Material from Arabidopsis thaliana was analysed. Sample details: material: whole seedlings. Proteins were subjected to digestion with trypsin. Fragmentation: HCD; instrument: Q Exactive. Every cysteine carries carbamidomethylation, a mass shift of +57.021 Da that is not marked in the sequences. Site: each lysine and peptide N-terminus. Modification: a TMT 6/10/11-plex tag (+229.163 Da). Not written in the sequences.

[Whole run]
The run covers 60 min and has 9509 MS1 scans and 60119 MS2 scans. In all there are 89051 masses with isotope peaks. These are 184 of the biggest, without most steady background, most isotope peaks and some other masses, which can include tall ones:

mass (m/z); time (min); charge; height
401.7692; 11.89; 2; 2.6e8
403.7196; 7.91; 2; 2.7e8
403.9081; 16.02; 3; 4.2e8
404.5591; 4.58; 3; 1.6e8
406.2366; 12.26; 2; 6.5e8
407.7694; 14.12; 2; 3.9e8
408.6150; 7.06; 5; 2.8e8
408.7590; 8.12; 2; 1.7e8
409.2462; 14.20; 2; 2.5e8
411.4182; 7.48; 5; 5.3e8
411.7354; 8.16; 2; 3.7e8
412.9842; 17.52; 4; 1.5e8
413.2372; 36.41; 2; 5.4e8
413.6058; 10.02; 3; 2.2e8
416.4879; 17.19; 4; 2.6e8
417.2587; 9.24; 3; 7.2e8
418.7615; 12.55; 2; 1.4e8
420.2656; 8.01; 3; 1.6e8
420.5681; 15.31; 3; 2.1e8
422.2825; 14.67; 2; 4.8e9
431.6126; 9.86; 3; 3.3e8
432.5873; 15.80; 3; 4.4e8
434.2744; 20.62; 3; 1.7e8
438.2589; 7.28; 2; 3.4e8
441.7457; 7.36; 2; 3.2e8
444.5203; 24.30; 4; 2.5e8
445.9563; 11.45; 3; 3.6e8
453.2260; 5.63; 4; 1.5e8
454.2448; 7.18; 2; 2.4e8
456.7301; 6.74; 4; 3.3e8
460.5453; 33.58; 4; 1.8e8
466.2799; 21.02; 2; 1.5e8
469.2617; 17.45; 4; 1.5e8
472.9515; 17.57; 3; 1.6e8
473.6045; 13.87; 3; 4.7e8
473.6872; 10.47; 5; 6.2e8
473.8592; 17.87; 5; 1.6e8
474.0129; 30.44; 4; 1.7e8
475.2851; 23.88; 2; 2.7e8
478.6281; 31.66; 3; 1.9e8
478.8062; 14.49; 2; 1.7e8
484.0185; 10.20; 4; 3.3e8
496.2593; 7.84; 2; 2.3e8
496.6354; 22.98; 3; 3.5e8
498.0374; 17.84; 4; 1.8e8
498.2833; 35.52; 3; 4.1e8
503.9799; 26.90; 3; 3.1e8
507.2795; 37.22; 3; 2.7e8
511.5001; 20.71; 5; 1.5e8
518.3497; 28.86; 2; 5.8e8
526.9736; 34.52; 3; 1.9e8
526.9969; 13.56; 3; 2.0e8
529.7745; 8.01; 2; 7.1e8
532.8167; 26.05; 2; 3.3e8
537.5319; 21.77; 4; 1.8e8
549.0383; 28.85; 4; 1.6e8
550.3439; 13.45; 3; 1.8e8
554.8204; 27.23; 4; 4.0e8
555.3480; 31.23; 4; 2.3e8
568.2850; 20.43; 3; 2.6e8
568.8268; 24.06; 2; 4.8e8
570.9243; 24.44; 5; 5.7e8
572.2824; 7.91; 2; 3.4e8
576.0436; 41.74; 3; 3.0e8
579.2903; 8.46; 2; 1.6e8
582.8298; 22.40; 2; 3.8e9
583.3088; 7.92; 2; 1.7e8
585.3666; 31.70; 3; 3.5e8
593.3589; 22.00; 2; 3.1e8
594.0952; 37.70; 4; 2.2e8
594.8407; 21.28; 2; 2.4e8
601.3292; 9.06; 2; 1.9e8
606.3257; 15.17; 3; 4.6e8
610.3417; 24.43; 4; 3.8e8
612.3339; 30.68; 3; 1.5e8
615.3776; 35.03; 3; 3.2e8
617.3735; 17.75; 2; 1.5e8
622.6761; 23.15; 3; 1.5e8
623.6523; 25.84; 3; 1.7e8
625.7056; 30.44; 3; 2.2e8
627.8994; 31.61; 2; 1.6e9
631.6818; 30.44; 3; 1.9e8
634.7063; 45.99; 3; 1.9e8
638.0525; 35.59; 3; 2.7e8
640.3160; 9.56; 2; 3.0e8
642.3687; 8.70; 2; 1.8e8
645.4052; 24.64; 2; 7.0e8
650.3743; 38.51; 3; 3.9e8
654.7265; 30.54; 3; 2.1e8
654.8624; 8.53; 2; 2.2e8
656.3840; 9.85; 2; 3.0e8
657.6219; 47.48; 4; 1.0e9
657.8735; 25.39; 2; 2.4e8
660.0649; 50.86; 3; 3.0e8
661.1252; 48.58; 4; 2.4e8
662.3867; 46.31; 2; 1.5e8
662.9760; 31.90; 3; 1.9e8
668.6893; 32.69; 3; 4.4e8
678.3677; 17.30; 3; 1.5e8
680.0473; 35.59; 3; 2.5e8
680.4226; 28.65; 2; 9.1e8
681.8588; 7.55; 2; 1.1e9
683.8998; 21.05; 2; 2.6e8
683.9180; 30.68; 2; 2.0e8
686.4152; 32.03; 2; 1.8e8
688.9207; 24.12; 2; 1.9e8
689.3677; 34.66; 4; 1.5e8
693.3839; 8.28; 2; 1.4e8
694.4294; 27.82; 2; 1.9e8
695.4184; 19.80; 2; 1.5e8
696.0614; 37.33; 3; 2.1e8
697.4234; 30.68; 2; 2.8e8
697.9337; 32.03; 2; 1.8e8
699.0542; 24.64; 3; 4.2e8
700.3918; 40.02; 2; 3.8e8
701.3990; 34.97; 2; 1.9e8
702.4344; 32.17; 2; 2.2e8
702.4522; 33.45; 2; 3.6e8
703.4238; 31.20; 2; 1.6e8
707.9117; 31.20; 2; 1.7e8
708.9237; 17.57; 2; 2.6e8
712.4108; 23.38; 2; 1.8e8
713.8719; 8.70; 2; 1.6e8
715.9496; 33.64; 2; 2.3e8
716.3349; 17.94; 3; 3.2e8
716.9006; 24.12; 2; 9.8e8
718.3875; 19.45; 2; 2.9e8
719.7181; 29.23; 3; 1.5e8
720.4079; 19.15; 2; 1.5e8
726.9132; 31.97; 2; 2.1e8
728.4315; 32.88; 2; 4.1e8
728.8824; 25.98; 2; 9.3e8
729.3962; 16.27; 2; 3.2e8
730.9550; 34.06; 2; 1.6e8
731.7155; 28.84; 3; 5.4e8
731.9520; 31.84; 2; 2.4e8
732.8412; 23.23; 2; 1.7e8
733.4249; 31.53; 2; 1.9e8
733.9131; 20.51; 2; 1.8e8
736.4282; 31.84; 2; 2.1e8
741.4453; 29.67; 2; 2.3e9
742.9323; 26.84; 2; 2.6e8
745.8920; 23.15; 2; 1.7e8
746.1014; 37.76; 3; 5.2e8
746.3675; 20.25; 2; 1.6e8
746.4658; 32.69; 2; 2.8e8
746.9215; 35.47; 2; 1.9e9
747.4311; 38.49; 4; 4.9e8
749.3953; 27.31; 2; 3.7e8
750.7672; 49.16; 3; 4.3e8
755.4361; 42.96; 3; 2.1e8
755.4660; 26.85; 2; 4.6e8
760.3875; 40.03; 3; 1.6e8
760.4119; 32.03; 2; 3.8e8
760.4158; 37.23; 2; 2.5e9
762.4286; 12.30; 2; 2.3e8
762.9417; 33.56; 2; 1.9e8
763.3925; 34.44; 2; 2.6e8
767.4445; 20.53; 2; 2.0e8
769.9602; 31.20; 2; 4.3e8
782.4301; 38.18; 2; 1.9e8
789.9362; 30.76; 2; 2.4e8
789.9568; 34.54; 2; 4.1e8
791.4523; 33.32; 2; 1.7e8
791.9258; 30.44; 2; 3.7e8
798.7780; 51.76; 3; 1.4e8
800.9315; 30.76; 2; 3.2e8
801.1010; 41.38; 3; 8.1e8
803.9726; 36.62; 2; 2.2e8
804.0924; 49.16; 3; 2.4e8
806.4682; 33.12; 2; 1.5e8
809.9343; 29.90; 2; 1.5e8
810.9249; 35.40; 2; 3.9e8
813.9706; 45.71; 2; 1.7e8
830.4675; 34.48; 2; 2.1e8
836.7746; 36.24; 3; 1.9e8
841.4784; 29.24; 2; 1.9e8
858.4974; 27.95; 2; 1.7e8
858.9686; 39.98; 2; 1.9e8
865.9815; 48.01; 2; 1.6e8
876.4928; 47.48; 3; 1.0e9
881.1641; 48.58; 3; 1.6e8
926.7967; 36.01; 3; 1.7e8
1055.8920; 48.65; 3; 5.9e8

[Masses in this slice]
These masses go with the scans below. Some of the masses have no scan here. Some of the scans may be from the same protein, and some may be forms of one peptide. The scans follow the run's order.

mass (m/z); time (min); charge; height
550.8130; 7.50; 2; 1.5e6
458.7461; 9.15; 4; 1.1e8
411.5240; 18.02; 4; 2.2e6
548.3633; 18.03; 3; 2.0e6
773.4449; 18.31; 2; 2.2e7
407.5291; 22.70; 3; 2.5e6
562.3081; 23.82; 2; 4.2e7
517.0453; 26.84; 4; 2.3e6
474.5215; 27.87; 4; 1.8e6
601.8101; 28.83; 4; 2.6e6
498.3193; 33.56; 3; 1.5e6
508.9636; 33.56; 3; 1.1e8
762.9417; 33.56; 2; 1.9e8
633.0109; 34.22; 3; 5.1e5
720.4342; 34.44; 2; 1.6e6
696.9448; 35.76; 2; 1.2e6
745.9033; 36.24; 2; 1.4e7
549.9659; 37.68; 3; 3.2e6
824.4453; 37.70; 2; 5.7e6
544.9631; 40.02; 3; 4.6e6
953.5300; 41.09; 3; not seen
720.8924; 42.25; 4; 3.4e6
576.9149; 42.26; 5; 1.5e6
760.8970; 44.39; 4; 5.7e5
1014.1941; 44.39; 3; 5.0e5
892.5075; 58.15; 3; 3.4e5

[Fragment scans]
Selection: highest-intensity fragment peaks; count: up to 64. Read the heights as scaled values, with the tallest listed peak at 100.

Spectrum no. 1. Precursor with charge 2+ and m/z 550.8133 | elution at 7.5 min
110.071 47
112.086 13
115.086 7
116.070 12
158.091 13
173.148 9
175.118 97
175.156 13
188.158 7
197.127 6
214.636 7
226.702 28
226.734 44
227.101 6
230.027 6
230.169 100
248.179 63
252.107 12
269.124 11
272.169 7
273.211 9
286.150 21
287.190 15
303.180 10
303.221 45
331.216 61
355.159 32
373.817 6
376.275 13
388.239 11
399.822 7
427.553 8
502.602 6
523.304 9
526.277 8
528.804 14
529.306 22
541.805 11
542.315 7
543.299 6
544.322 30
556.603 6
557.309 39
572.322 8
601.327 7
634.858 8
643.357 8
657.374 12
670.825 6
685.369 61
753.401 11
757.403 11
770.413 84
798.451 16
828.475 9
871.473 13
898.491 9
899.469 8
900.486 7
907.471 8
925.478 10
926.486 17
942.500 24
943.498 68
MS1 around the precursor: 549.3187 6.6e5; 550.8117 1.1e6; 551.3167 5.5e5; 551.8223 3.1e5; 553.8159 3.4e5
Annotation: 175.12 y1 +R, 303.18 y2 +Q, 544.32 y4 +QI, 770.41 y6 +PE, 331.22 b1 +T, 557.31 b3 +PE, 685.37 b4 +Q, 798.45 b5 +I, 158.09 y1-NH3, 286.15 y2-NH3, 303.22 a1, 657.37 a4, 541.81 precursor-H2O^2+, 227.10 int(PE), 355.16 int(PEQ), 112.09 R-NH3 immonium, 230.17 cleaved tag, 542.32 precursor-H2O^2+ M+1
Possible peptides:
1) TPEQIQR (65%)
2) TPEQLQR (30%)
Protein: Methionine aminopeptidase 1A (MAP1A, Q9SLN5) (or a close relative)

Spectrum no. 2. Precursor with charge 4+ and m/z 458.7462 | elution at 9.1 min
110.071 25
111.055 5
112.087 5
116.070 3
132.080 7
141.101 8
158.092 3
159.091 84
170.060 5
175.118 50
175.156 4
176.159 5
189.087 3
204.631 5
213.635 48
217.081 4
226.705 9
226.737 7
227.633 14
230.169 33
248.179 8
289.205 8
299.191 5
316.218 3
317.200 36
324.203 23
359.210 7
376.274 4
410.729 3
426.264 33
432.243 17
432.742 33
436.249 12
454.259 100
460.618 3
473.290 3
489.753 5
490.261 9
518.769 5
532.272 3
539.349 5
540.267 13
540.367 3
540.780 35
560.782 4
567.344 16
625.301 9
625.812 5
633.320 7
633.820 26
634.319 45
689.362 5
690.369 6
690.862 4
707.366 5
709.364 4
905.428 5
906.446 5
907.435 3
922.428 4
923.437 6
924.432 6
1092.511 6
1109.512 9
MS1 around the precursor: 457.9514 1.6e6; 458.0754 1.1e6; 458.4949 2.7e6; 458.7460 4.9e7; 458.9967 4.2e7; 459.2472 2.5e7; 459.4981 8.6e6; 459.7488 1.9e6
Annotation: 175.12 y1 +R, 324.20 y3^2+ +KD, 432.24 y5^2+ +TD, 489.75 y6^2+ +D, 633.32 y8^2+ +WT, 317.20 b1 +S, 454.26 b2 +H, 227.63 b2^2+, 567.34 b3 +I, 158.09 y1-NH3, 436.25 b2-H2O, 289.21 a1, 426.26 a2, 539.35 a3, 189.09 int(TD-CO), 217.08 int(TD), 473.29 int(DK), 689.36 int(DTDK), 110.07 H immonium, 112.09 R-NH3 immonium, 159.09 W immonium, 230.17 cleaved tag
Possible peptides:
1) SHIWTDTDKDR (99%)
Protein: Glutamate--cysteine ligase, chloroplastic (GSH1, P46309)

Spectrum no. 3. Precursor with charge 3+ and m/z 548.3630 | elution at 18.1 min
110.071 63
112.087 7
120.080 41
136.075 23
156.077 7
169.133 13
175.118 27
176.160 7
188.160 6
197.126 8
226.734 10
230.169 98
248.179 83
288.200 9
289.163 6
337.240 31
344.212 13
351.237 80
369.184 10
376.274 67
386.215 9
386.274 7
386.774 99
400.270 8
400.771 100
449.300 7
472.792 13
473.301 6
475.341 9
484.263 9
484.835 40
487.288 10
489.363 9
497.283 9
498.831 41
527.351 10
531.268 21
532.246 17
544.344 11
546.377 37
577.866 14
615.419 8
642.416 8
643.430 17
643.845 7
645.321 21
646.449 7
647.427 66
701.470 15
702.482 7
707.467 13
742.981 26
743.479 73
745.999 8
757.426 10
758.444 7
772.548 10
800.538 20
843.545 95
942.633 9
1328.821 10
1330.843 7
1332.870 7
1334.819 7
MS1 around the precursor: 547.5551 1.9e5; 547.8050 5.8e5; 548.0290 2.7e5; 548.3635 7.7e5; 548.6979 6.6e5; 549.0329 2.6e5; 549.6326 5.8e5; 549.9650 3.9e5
Annotation: 376.27 y1 +K, 489.36 y2 +L, 546.38 y3 +G, 647.43 y4 +T, 843.55 y6 +PV, 344.21 b1 +N, 701.47 b2 +K, 351.24 b2^2+, 800.54 b3 +V, 400.77 b3^2+, 449.30 b4^2+ +P, 498.83 b5^2+ +V, 577.87 b7^2+ +TG, 772.55 a3, 230.17 cleaved tag, 702.48 b2 M+1
Possible peptides:
1) NKVPVTGLK (99%)
Protein: Glutamate--cysteine ligase, chloroplastic (GSH1, P46309)

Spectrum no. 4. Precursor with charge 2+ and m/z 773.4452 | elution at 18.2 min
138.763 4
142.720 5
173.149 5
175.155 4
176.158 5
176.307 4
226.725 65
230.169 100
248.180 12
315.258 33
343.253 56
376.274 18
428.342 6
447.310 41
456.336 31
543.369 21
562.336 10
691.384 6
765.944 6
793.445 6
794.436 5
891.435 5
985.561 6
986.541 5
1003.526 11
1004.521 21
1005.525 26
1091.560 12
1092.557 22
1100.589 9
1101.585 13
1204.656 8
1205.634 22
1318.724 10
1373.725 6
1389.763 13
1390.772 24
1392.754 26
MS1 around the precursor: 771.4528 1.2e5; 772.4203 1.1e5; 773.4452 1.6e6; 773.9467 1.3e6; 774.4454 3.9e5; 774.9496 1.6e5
Annotation: 376.27 y1 +K, 447.31 y2 +A, 562.34 y3 +D, 691.38 y4 +E, 1003.53 y7 +PNT, 343.25 b1 +I, 456.34 b2 +I, 543.37 b3 +S, 315.26 a1, 428.34 a2, 230.17 cleaved tag
Possible peptides:
1) IISPNTEDAK (99%)
Protein: 26S proteasome regulatory subunit 7 homolog A (RPT1A, Q9SSB5) (or a close relative)

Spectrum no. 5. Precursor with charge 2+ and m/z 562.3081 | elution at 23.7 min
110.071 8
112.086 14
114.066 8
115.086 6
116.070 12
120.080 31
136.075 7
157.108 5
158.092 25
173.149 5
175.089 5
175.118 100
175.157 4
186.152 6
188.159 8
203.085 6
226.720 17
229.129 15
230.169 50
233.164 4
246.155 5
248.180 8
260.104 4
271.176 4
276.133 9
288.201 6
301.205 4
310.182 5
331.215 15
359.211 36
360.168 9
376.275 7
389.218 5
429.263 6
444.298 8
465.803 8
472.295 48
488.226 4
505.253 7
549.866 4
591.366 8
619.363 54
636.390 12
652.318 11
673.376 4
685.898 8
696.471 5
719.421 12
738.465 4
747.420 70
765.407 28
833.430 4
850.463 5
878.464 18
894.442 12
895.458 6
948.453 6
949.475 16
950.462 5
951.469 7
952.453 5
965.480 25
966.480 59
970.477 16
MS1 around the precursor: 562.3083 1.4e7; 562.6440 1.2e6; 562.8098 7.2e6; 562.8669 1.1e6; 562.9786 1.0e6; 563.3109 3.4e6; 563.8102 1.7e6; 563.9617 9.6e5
Annotation: 175.12 y1 +R, 246.16 y2 +A, 505.25 y4 +QM, 652.32 y5 +F, 765.41 y6 +L, 359.21 b1 +E, 472.30 b2 +L, 619.36 b3 +F, 747.42 b4 +Q, 878.46 b5 +M, 157.11 y1-H2O, 158.09 y1-NH3, 229.13 y2-NH3, 360.17 y3-NH3, 488.23 y4-NH3, 331.22 a1, 444.30 a2, 591.37 a3, 719.42 a4, 850.46 a5, 175.09 int(MA-CO), 203.09 int(MA), 260.10 int(QM), 276.13 int(FQ), 389.22 int(LFQ), 112.09 R-NH3 immonium, 120.08 F immonium, 230.17 cleaved tag
Possible peptides:
1) ELFQMAR (99%)
Protein: 26S proteasome regulatory subunit 7 homolog A (RPT1A, Q9SSB5) (or a close relative)

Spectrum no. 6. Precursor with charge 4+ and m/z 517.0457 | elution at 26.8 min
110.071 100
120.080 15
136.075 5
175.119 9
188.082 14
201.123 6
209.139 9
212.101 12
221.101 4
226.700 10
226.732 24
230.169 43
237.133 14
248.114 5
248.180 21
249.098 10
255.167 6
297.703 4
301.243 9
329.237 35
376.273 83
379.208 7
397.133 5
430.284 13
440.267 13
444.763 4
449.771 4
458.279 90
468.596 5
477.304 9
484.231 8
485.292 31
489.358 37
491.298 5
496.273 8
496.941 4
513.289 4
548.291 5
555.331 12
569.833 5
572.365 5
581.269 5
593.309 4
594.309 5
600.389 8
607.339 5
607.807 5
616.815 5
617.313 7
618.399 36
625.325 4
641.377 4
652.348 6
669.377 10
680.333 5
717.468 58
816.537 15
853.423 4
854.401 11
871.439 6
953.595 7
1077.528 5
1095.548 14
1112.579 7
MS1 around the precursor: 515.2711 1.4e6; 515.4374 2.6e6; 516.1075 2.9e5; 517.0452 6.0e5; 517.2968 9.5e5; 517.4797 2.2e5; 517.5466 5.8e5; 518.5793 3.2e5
Annotation: 376.27 y1 +K, 489.36 y2 +I, 618.40 y3 +E, 717.47 y4 +V, 816.54 y5 +V, 953.60 y6 +H, 477.30 y6^2+, 329.24 b1 +V, 458.28 b2 +E, 555.33 b3 +P, 669.38 b4 +N, 871.44 b6 +SD, 1112.58 b8 +LQ, 625.33 b9^2+ +H, 600.39 y3-H2O, 440.27 b2-H2O, 652.35 b4-NH3, 853.42 b6-H2O, 854.40 b6-NH3, 1095.55 b8-NH3, 616.82 b9-NH3^2+, 301.24 a1, 430.28 a2, 641.38 a4, 209.14 int(HV-CO), 212.10 int(PN), 237.13 int(HV), 379.21 int(LQH), 110.07 H immonium, 230.17 cleaved tag, 617.31 b9-NH3^2+ M+1
Possible peptides:
1) VEPNSDLQHVVEIK (99%)
Protein: Methionine aminopeptidase 1A (MAP1A, Q9SLN5)

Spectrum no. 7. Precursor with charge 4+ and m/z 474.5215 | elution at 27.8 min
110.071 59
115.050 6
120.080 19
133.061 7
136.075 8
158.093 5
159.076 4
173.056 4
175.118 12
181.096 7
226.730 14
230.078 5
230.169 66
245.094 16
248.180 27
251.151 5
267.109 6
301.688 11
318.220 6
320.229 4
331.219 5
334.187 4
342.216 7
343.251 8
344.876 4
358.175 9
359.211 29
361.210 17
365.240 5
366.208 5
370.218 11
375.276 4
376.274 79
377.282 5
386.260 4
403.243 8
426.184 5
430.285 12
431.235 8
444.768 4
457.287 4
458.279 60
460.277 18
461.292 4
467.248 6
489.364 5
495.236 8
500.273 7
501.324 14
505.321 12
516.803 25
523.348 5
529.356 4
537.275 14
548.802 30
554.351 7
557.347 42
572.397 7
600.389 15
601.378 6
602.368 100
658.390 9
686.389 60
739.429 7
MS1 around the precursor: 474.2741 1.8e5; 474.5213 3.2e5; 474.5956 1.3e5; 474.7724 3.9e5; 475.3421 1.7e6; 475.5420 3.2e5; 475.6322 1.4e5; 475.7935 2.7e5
Annotation: 376.27 y1 +K, 505.32 y2 +E, 602.37 y3 +P, 301.69 y3^2+, 739.43 y4 +H, 370.22 y4^2+, 500.27 y6^2+ +M[Oxidation]L, 548.80 y7^2+ +P, 366.21 y7^3+, 359.21 b1 +E, 458.28 b2 +V, 557.35 b3 +V, 686.39 b4 +E, 361.21 y4-H2O^2+, 516.80 y7-CH4SO^2+, 331.22 a1, 430.29 a2, 529.36 a3, 658.39 a4, 245.09 int(PM[Oxidation]), 251.15 int(LH), 358.18 int(LPM[Oxidation]), 495.24 int(PM[Oxidation]LH), 110.07 H immonium, 230.17 cleaved tag, 377.28 y1 M+1
Possible peptides:
1) EVVELPM[Oxidation]LHPEK (99%)
Protein: 26S proteasome regulatory subunit 7 homolog A (RPT1A, Q9SSB5) (or a close relative)

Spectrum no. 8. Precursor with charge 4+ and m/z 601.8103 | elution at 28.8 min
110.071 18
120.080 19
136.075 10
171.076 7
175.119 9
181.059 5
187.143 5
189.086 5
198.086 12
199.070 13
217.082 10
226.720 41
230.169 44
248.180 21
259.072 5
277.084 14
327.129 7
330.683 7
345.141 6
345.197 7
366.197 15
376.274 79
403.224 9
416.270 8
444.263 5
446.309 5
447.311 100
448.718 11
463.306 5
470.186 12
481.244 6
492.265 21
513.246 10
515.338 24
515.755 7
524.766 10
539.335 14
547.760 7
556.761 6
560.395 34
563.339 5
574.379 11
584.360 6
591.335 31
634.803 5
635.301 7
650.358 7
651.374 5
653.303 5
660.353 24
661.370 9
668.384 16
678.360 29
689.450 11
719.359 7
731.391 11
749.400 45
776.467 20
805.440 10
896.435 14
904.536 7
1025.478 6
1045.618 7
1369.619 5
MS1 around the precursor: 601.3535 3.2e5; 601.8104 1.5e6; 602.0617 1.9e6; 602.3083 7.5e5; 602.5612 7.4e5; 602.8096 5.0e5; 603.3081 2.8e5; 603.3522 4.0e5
Annotation: 376.27 y1 +K, 447.31 y2 +A, 560.40 y3 +I, 776.47 y5 +SE, 904.54 y6 +Q, 345.20 b1 +D, 492.27 b2 +F, 591.34 b3 +V, 678.36 b4 +S, 749.40 b5 +A, 896.44 b6 +M[Oxidation], 1025.48 b7 +E, 660.35 b4-H2O, 731.39 b5-H2O, 1369.62 b11-H2O, 563.34 a3, 171.08 int(ST-H2O), 189.09 int(ST), 199.07 int(ES-H2O), 217.08 int(ES), 259.07 int(M[Oxidation]E-H2O), 277.08 int(M[Oxidation]E), 327.13 int(QSE-H2O), 345.14 int(QSE), 120.08 F immonium, 230.17 cleaved tag
Possible peptides:
1) DFVSAM[Oxidation]ESSSTIQSEIAK (99%)
Protein: Serine hydroxymethyltransferase 1, mitochondrial (SHM1, Q9SZJ5)

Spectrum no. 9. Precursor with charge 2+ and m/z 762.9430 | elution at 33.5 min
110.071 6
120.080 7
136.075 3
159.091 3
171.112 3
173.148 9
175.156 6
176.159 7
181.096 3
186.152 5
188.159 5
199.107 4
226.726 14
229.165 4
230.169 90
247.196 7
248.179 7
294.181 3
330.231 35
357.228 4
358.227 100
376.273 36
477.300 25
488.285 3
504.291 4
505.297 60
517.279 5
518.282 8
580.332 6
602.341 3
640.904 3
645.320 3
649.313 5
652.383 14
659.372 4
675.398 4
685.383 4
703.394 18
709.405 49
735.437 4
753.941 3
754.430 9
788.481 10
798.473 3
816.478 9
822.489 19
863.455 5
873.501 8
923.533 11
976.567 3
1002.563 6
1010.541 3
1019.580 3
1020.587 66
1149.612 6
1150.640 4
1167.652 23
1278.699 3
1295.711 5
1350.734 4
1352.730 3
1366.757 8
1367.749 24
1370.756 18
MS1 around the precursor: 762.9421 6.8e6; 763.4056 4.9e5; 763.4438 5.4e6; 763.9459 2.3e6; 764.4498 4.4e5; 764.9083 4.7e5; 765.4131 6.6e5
Annotation: 376.27 y1 +K, 652.38 y3 +FE, 709.41 y4 +G, 822.49 y5 +I, 923.53 y6 +T, 1167.65 y8 +FP, 358.23 b1 +Q, 505.30 b2 +F, 602.34 b3 +P, 703.39 b4 +T, 816.48 b5 +I, 873.50 b6 +G, 1149.61 b8 +FE, 1150.64 y8-NH3, 685.38 b4-H2O, 798.47 b5-H2O, 1002.56 b7-H2O, 330.23 a1, 477.30 a2, 675.40 a4, 788.48 a5, 753.94 precursor-H2O^2+, 754.43 precursor-NH3^2+, 171.11 int(IG), 181.10 int(PT-H2O), 199.11 int(PT), 645.32 int(PTIGFE), 120.08 F immonium, 230.17 cleaved tag
Possible peptides:
1) QFPTIGFEK (99%)
Protein: Serine hydroxymethyltransferase 1, mitochondrial (SHM1, Q9SZJ5) (or a close relative)

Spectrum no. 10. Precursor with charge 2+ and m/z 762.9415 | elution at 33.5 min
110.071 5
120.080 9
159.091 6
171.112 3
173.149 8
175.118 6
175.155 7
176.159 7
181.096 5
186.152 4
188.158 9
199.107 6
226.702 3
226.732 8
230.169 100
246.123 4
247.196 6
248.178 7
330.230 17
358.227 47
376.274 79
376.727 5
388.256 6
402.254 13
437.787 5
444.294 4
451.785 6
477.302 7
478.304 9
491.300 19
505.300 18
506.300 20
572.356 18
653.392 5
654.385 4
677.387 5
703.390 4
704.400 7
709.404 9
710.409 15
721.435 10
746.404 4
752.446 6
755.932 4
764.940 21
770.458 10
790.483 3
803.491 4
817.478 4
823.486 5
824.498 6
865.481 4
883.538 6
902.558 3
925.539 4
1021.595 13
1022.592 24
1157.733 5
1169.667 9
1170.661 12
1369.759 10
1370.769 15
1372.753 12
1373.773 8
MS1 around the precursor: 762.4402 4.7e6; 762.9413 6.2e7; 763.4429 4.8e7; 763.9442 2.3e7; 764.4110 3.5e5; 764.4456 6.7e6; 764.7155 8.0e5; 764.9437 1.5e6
Same precursor as scan 9 and at about the same time. Recurring here: scan 9's b1, b2, b4, y1 and y4.
Annotation: 376.27 y1 +K, 709.40 y4 +GFE, 358.23 b1 +Q, 505.30 b2 +F, 703.39 b4 +PT, 330.23 a1, 477.30 a2, 120.08 F immonium, 230.17 cleaved tag
Possible peptides:
1) QFPTIGFEK (99%)
Protein: Serine hydroxymethyltransferase 1, mitochondrial (SHM1, Q9SZJ5) (or a close relative)

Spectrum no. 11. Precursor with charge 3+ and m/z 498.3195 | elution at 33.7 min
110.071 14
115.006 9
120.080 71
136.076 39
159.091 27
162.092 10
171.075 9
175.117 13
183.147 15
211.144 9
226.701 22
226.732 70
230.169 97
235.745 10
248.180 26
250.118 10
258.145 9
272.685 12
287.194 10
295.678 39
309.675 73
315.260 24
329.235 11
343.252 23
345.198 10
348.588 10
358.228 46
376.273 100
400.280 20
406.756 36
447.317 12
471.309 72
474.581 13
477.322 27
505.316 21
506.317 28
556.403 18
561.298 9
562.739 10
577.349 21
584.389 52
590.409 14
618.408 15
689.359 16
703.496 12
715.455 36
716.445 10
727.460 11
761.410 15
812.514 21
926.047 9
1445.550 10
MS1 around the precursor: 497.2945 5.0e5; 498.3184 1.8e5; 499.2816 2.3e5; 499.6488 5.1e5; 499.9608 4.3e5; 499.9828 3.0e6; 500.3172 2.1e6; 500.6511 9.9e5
Annotation: 376.27 y1 +K, 505.32 y2 +E, 618.41 y3 +L, 715.46 y4 +P, 812.51 y5 +P, 406.76 y5^2+, 287.19 b1 +G, 358.23 b2 +A, 471.31 b3 +L, 584.39 b4 +I, 556.40 a4, 230.17 cleaved tag
Possible peptides:
1) GALIPPPLEK (99%)
Protein: Protein ROOT INITIATION DEFECTIVE 3 (RID3, Q9M3B4)

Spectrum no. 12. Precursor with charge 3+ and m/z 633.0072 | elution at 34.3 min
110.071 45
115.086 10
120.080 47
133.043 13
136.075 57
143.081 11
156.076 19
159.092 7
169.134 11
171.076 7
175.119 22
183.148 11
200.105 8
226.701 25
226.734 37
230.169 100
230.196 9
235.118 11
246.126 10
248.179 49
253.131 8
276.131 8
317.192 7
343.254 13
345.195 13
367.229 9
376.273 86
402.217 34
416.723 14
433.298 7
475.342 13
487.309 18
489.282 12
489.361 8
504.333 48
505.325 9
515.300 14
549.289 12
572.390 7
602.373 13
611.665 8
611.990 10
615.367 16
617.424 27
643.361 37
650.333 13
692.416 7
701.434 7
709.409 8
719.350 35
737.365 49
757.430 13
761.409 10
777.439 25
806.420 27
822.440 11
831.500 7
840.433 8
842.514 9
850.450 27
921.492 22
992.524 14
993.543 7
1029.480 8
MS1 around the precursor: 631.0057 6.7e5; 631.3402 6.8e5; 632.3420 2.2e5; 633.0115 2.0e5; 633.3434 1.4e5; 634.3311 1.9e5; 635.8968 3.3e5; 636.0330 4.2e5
Annotation: 376.27 y1 +K, 504.33 y2 +Q, 617.42 y3 +L, 777.44 y4 +C, 402.22 b2 +GN[Deamidated], 549.29 b3 +F, 650.33 b4 +T, 737.37 b5 +S, 850.45 b6 +I, 921.49 b7 +A, 992.52 b8 +A, 487.31 y2-NH3, 719.35 b5-H2O, 120.08 F immonium, 133.04 C(cam) immonium, 230.17 cleaved tag, 993.54 b8 M+1
Possible peptides:
1) GN[Deamidated]FTSIAAQCLQK (90%)
Protein: Vesicle-associated membrane protein 721 (VAMP721, Q9ZTW3) (or a close relative)

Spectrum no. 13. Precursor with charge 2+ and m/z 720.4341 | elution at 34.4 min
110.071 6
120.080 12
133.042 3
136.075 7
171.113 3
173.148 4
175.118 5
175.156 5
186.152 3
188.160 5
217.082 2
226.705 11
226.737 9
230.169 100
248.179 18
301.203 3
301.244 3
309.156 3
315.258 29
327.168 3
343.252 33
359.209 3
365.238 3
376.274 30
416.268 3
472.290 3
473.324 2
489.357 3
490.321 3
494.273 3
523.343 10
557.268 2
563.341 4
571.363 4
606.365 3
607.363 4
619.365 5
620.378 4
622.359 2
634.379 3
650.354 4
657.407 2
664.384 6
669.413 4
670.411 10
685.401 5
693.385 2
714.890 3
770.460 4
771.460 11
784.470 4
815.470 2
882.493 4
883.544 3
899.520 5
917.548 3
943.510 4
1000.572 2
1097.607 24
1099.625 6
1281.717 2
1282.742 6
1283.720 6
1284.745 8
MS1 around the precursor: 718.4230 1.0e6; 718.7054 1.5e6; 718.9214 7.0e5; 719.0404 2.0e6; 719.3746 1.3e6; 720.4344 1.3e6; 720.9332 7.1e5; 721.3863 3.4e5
Annotation: 376.27 y1 +K, 523.34 y2 +F, 670.41 y3 +F, 771.46 y4 +T, 899.52 y5 +Q, 1000.57 y6 +T, 1097.61 y7 +P, 343.25 b1 +L, 669.41 b4 +PTQ, 770.46 b5 +T, 882.49 y5-NH3, 315.26 a1, 309.16 int(PTQ-H2O), 327.17 int(PTQ), 120.08 F immonium, 230.17 cleaved tag
Possible peptides:
1) LPTQTFFK (99%)
Protein: hypothetical protein (At4g01995, A0A654FL43)

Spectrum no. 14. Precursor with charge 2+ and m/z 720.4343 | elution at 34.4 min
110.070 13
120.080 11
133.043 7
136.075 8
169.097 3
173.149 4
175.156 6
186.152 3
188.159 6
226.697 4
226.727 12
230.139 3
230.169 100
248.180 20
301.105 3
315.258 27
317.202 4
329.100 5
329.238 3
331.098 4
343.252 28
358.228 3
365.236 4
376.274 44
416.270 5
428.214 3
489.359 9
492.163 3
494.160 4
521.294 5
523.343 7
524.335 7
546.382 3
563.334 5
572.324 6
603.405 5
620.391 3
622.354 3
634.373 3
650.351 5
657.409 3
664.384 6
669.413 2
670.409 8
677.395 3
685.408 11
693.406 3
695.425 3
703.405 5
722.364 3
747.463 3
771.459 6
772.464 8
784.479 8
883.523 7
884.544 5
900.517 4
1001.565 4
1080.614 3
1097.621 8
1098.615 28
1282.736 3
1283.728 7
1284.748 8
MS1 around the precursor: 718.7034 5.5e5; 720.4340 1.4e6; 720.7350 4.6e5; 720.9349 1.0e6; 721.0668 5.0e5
Same precursor as scan 13 and at about the same time. Recurring here: that scan's b1, b4, y1, y2, y3, y4 and y7.
Annotation: 376.27 y1 +K, 523.34 y2 +F, 670.41 y3 +F, 771.46 y4 +T, 1097.62 y7 +PTQ, 343.25 b1 +L, 669.41 b4 +PTQ, 315.26 a1, 428.21 int(PTQT), 120.08 F immonium, 230.17 cleaved tag
Possible peptides:
1) LPTQTFFK (99%)
Protein: hypothetical protein (At4g01995, A0A654FL43)

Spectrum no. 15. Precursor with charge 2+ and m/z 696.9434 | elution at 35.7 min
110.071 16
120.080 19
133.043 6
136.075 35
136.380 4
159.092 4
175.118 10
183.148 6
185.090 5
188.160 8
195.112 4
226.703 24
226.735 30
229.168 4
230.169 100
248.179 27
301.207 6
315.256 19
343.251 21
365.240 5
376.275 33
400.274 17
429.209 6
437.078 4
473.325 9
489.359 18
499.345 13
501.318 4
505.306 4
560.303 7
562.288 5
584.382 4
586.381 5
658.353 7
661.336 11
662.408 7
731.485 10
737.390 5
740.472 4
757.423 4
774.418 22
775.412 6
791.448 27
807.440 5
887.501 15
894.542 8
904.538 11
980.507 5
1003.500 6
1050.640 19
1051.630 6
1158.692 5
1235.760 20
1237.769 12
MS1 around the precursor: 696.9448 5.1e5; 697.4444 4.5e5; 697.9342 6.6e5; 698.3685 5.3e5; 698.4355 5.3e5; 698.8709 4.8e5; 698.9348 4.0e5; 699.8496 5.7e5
Annotation: 376.28 y1 +K, 489.36 y2 +I, 731.49 y4 +EI, 894.54 y5 +Y, 1050.64 y7 +GV, 343.25 b1 +I, 400.27 b2 +G, 499.35 b3 +V, 662.41 b4 +Y, 791.45 b5 +E, 904.54 b6 +I, 315.26 a1, 136.08 Y immonium, 230.17 cleaved tag, 1051.63 y7 M+1
Possible peptides:
1) IGVYEIIK (99%)
Protein: SAM-dependent MTase RsmB/NOP-type domain-containing protein (Q9LK54)

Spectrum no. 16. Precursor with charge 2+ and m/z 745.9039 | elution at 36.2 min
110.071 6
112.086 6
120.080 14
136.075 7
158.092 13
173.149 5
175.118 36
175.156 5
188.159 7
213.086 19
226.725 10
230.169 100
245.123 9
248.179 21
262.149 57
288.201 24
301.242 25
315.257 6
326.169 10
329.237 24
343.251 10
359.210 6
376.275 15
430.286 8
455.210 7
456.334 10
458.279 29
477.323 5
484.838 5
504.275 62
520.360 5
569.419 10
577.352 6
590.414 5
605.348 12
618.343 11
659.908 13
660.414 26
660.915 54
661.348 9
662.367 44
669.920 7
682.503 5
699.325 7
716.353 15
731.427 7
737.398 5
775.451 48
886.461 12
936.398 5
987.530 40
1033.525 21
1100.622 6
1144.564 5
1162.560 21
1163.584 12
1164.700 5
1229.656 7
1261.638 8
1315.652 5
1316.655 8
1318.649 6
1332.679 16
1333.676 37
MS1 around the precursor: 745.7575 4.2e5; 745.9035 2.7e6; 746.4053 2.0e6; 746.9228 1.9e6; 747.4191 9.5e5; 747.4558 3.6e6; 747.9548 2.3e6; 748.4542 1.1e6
Annotation: 175.12 y1 +R, 262.15 y2 +S, 504.28 y4 +LE, 716.35 y6 +PD, 886.46 y8 +GL, 1033.53 y9 +F, 1162.56 y10 +E, 329.24 b1 +V, 458.28 b2 +E, 605.35 b3 +F, 662.37 b4 +G, 775.45 b5 +L, 987.53 b7 +PD, 1100.62 b8 +L, 1229.66 b9 +E, 158.09 y1-NH3, 245.12 y2-NH3, 699.33 y6-NH3, 1144.56 y10-H2O, 301.24 a1, 430.29 a2, 577.35 a3, 213.09 int(PD), 326.17 int(LPD), 455.21 int(PDLE), 112.09 R-NH3 immonium, 120.08 F immonium, 230.17 cleaved tag
Possible peptides:
1) VEFGLPDLESR (99%)
Protein: 26S proteasome regulatory subunit 7 homolog A (RPT1A, Q9SSB5)

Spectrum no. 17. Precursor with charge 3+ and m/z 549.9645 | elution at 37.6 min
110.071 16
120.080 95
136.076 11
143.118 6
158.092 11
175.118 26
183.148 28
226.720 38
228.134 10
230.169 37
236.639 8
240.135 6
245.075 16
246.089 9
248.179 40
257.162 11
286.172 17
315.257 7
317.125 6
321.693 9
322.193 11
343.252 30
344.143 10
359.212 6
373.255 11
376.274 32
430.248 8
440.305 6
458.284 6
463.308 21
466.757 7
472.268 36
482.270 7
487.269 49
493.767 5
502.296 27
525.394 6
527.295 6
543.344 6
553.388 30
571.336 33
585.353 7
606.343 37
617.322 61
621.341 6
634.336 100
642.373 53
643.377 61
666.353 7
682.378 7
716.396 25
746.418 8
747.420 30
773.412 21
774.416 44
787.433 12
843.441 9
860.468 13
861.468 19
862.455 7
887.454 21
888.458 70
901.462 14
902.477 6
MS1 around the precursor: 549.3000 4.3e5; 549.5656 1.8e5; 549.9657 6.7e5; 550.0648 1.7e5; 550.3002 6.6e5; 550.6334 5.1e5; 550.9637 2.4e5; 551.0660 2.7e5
Annotation: 175.12 y1 +R, 373.26 y3 +VV, 502.30 y4 +E, 617.32 y5 +D, 716.40 y6 +V, 787.43 y7 +A, 901.46 y8 +N, 359.21 b1 +E, 430.25 b2 +A, 487.27 b3 +G, 634.34 b4 +F, 747.42 b5 +L, 861.47 b6 +N, 158.09 y1-NH3, 257.16 y2-NH3, 606.34 a4, 344.14 int(VDE), 120.08 F immonium, 230.17 cleaved tag, 902.48 y8 M+1
Possible peptides:
1) EAGFLNAVDEVVR (99%)
Protein: Glutamate--cysteine ligase, chloroplastic (GSH1, P46309)

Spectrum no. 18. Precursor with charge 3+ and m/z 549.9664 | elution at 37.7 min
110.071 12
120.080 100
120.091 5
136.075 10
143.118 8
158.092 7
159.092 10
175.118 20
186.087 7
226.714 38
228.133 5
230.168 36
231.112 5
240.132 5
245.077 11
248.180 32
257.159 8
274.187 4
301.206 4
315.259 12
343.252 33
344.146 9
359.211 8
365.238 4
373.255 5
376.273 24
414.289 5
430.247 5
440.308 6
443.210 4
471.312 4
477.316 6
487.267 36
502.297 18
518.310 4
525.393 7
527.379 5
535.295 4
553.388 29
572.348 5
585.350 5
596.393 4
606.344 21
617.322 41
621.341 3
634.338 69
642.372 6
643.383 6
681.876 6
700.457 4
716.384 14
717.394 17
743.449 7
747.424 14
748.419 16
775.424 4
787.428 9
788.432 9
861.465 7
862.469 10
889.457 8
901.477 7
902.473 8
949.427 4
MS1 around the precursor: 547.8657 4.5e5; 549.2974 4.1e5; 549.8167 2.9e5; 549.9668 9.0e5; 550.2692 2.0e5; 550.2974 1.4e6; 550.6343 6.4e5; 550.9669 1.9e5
Same precursor as scan 17 and at about the same time. Recurring here: scan 17's b6, y1, y3, y4, y5, y6, y7 and y8.
Annotation: 175.12 y1 +R, 274.19 y2 +V, 373.26 y3 +V, 502.30 y4 +E, 617.32 y5 +D, 716.38 y6 +V, 787.43 y7 +A, 901.48 y8 +N, 359.21 b1 +E, 430.25 b2 +A, 487.27 b3 +G, 634.34 b4 +F, 747.42 b5 +L, 861.47 b6 +N, 158.09 y1-NH3, 257.16 y2-NH3, 606.34 a4, 186.09 int(NA), 228.13 int(LN), 245.08 int(DE), 344.15 int(VDE), 443.21 int(VDEV), 120.08 F immonium, 230.17 cleaved tag, 788.43 y7 M+1, 902.47 y8 M+1
Possible peptides:
1) EAGFLNAVDEVVR (99%)
Protein: Glutamate--cysteine ligase, chloroplastic (GSH1, P46309)

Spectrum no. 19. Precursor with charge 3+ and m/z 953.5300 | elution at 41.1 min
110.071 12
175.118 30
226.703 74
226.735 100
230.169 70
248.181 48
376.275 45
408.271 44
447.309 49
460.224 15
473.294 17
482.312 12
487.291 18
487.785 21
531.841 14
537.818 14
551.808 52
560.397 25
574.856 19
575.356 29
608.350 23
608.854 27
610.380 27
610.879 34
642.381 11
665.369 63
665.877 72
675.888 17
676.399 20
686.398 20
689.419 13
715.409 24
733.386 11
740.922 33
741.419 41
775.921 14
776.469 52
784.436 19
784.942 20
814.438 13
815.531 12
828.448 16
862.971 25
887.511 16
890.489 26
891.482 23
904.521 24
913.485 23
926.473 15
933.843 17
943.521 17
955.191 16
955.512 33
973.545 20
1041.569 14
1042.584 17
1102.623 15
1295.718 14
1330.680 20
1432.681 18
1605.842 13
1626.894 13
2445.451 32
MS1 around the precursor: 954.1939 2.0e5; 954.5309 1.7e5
Relative to scan 8, the neutral mass is about 454.36 Da heavier. The peaks in common include that scan's y1, y2, y3, y5 and y6.
Annotation: 376.28 y1 +K, 447.31 y2 +A, 560.40 y3 +I, 689.42 y4 +E, 776.47 y5 +S, 904.52 y6 +Q, 815.53 b3 +LKD, 408.27 b3^2+, 574.86 b6^2+ +FVS, 610.38 b7^2+ +A, 675.89 b8^2+ +M, 887.51 y6-NH3, 473.29 b4-NH3^2+, 230.17 cleaved tag, 610.88 b7^2+ M+1, 676.40 b8^2+ M+1
Possible peptides:
1) LKDFVSAMESSSTIQSEIAK (99%)
Protein: Serine hydroxymethyltransferase 1, mitochondrial (SHM1, Q9SZJ5)

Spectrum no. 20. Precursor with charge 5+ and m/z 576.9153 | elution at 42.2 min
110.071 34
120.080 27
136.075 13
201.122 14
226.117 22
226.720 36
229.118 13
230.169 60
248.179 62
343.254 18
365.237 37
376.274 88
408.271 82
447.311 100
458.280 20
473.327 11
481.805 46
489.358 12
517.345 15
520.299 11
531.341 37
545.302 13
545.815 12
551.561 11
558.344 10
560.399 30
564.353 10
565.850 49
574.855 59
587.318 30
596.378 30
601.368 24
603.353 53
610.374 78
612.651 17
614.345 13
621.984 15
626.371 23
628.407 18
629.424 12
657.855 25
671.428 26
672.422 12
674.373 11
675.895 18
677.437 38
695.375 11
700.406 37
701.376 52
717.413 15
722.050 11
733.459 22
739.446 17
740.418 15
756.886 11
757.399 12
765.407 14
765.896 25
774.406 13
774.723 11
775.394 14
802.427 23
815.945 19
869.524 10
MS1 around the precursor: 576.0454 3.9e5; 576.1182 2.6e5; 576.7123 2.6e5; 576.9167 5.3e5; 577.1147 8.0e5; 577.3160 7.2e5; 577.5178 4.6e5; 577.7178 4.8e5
Against scan 19, the neutral mass is about 21.97 Da heavier. Shared peaks include that scan's b3^2+, b6^2+, b7^2+, b8^2+, y1, y2 and y3.
Annotation: 376.27 y1 +K, 447.31 y2 +A, 560.40 y3 +I, 520.30 y7^2+, 614.35 y9^2+ +ST, 657.86 y10^2+ +S, 701.38 y11^2+ +S, 765.90 y12^2+ +E, 343.25 b1 +L, 408.27 b3^2+ +KD, 481.81 b4^2+ +F, 531.34 b5^2+ +V, 574.86 b6^2+ +S, 610.37 b7^2+ +A, 675.90 b8^2+ +M, 740.42 b9^2+ +E, 756.89 y12-H2O^2+, 565.85 b6-H2O^2+, 601.37 b7-H2O^2+, 120.08 F immonium, 230.17 cleaved tag, 757.40 y12-H2O^2+ M+1
Possible peptides:
1) LKDFVSAMESSSTIQSEIAK + a sodium ion in place of a proton (+21.982 Da) (site open) (90%)
Protein: Serine hydroxymethyltransferase 1, mitochondrial (SHM1, Q9SZJ5)

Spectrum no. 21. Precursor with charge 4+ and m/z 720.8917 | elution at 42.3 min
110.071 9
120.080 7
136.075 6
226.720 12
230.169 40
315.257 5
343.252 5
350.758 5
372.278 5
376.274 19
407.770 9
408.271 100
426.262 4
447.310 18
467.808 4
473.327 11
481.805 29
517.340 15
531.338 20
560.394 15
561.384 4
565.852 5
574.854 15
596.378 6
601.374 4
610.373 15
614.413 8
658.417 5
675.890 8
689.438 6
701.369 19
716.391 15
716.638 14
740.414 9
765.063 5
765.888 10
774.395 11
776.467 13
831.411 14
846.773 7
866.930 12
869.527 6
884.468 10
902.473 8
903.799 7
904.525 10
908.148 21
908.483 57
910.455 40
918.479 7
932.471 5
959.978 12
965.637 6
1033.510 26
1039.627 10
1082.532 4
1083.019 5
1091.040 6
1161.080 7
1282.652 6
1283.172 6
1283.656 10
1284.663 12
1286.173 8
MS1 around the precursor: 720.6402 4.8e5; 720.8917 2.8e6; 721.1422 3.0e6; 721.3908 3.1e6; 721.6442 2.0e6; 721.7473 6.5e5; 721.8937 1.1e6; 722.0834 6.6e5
The same neutral mass and time as scan 20, whose b6^2+, b7^2+, b8^2+, b9^2+, y2, y3, y11^2+ and y12^2+ are here too. So this is probably the same peptide, although on its own this scan gives no match.
Annotation: none
Possible peptides: none found

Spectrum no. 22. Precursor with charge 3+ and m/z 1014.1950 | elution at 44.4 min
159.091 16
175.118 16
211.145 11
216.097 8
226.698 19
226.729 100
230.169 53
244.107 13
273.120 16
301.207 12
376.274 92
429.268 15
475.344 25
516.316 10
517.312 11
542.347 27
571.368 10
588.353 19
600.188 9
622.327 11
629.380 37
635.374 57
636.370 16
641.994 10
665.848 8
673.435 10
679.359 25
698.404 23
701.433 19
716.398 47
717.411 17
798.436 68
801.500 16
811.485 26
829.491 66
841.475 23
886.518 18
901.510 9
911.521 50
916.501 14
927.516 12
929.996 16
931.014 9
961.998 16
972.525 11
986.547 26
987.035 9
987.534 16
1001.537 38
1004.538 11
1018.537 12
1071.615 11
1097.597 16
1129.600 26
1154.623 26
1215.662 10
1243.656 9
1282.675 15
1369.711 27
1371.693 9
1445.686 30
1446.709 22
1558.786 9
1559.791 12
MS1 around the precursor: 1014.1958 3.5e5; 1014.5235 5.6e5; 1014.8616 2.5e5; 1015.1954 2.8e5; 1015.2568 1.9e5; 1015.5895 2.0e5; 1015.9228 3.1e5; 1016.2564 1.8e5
Annotation: 376.27 y1 +K, 475.34 y2 +V, 635.37 y3 +C, 798.44 y4 +Y, 911.52 y5 +L, 1097.60 y6 +W, 1154.62 y7 +G, 1282.68 y8 +Q, 1369.71 y9 +S, 301.21 b1 +A, 429.27 b2 +Q, 542.35 b3 +L, 629.38 b4 +S, 829.49 b6 +SI, 886.52 b7 +G, 1001.54 b8 +D, 1129.60 b9 +Q, 1243.66 b10 +N, 1445.69 b12 +SD, 1558.79 b13 +L, 698.40 b5-H2O, 811.49 b6-H2O, 801.50 a6, 1215.66 a10, 216.10 int(SQ), 244.11 int(GW), 273.12 int(SQG), 159.09 W immonium, 230.17 cleaved tag, 636.37 y3 M+1, 1446.71 b12 M+1, 1559.79 b13 M+1
Possible peptides:
1) AQLSSIGDQNSDLISQGWLYCVK (99%)
Protein: Methionine aminopeptidase 1A (MAP1A, Q9SLN5)

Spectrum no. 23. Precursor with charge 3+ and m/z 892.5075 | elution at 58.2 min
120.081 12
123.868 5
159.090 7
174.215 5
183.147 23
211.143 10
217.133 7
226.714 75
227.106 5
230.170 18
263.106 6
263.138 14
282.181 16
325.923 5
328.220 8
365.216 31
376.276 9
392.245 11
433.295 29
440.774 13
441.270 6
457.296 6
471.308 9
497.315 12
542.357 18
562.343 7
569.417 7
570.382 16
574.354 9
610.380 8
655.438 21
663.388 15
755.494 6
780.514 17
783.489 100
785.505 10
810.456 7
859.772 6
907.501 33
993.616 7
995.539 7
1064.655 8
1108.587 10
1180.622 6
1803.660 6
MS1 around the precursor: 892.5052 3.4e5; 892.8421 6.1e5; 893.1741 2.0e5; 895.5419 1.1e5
Annotation: 376.28 y1 +K, 433.30 y2 +G, 562.34 y3 +E, 663.39 y4 +T, 810.46 y5 +F, 907.50 y6 +P, 1108.59 y8 +NS, 471.31 b3 +AGL, 542.36 b4 +A, 655.44 b5 +L, 783.49 b6 +Q, 993.62 b8 +PI, 1064.66 b9 +A, 755.49 a6, 183.15 int(PI-CO), 211.14 int(PI), 282.18 int(PIA), 120.08 F immonium, 230.17 cleaved tag
Possible peptides:
1) AGLALQPIATALFANSPFTEGK (99%)
Protein: Glutamate--cysteine ligase, chloroplastic (GSH1, P46309)

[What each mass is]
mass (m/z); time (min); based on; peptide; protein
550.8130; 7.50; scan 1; TPEQIQR (I or L uncertain); MAP1A (or a close relative)
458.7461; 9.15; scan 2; SHIWTDTDKDR; GSH1
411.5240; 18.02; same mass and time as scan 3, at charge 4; NKVPVTGLK; GSH1
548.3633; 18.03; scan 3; NKVPVTGLK; GSH1
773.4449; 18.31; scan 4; IISPNTEDAK; RPT1A (or a close relative)
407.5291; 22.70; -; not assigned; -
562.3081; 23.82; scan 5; ELFQMAR; RPT1A (or a close relative)
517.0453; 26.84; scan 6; VEPNSDLQHVVEIK; MAP1A
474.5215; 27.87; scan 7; EVVELPM[Oxidation]LHPEK; RPT1A (or a close relative)
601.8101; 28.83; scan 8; DFVSAM[Oxidation]ESSSTIQSEIAK; SHM1
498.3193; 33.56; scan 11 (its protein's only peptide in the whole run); GALIPPPLEK; RID3 (rests on one peptide)
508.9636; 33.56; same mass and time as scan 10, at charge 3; QFPTIGFEK; SHM1 (or a close relative)
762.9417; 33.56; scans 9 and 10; QFPTIGFEK; SHM1 (or a close relative)
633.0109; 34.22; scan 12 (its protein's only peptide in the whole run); GN[Deamidated]FTSIAAQCLQK; VAMP721 (or a close relative) (rests on one peptide)
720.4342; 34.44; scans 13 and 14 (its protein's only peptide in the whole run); LPTQTFFK; hypothetical protein (A0A654FL43) (rests on one peptide)
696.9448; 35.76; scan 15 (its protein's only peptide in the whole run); IGVYEIIK; SAM-dependent MTase RsmB/NOP-type domain-containing protein (Q9LK54) (rests on one peptide)
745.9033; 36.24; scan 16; VEFGLPDLESR; RPT1A
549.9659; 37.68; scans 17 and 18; EAGFLNAVDEVVR; GSH1
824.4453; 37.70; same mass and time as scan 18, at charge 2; EAGFLNAVDEVVR; GSH1
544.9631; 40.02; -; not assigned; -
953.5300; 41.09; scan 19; LKDFVSAMESSSTIQSEIAK; SHM1
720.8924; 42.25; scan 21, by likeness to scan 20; LKDFVSAMESSSTIQSEIAK and a sodium ion in place of a proton (+21.982 Da), position not fixed by the fragments; SHM1
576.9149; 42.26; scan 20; LKDFVSAMESSSTIQSEIAK plus a sodium ion in place of a proton (+21.982 Da), site not determined; SHM1
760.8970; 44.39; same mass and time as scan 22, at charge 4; AQLSSIGDQNSDLISQGWLYCVK; MAP1A
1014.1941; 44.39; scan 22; AQLSSIGDQNSDLISQGWLYCVK; MAP1A
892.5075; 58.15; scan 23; AGLALQPIATALFANSPFTEGK; GSH1

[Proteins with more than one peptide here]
- Scans 1, 6 and 22: 3 peptides of Methionine aminopeptidase 1A (MAP1A, Q9SLN5). These scans cover residues 61-83 and 129-149 of its 398 residues. 1 of the peptides could also come from a close relative.
- Scans 2, 3, 17, 18 and 23: 4 peptides of Glutamate--cysteine ligase, chloroplastic (GSH1, P46309). These scans cover residues 271-292, 301-311, 442-450 and 480-492 of its 522 residues.
- Scans 4, 5, 7 and 16: 4 peptides of 26S proteasome regulatory subunit 7 homolog A (RPT1A, Q9SSB5). These scans cover residues 94-103, 182-193, 252-258 and 334-344 of its 426 residues. 3 of the peptides could also come from a close relative.
- Scans 8, 9, 10, 19 and 20: 3 peptides of Serine hydroxymethyltransferase 1, mitochondrial (SHM1, Q9SZJ5). These scans cover residues 472-491 and 502-510 of its 517 residues. 1 of the peptides could also come from a close relative.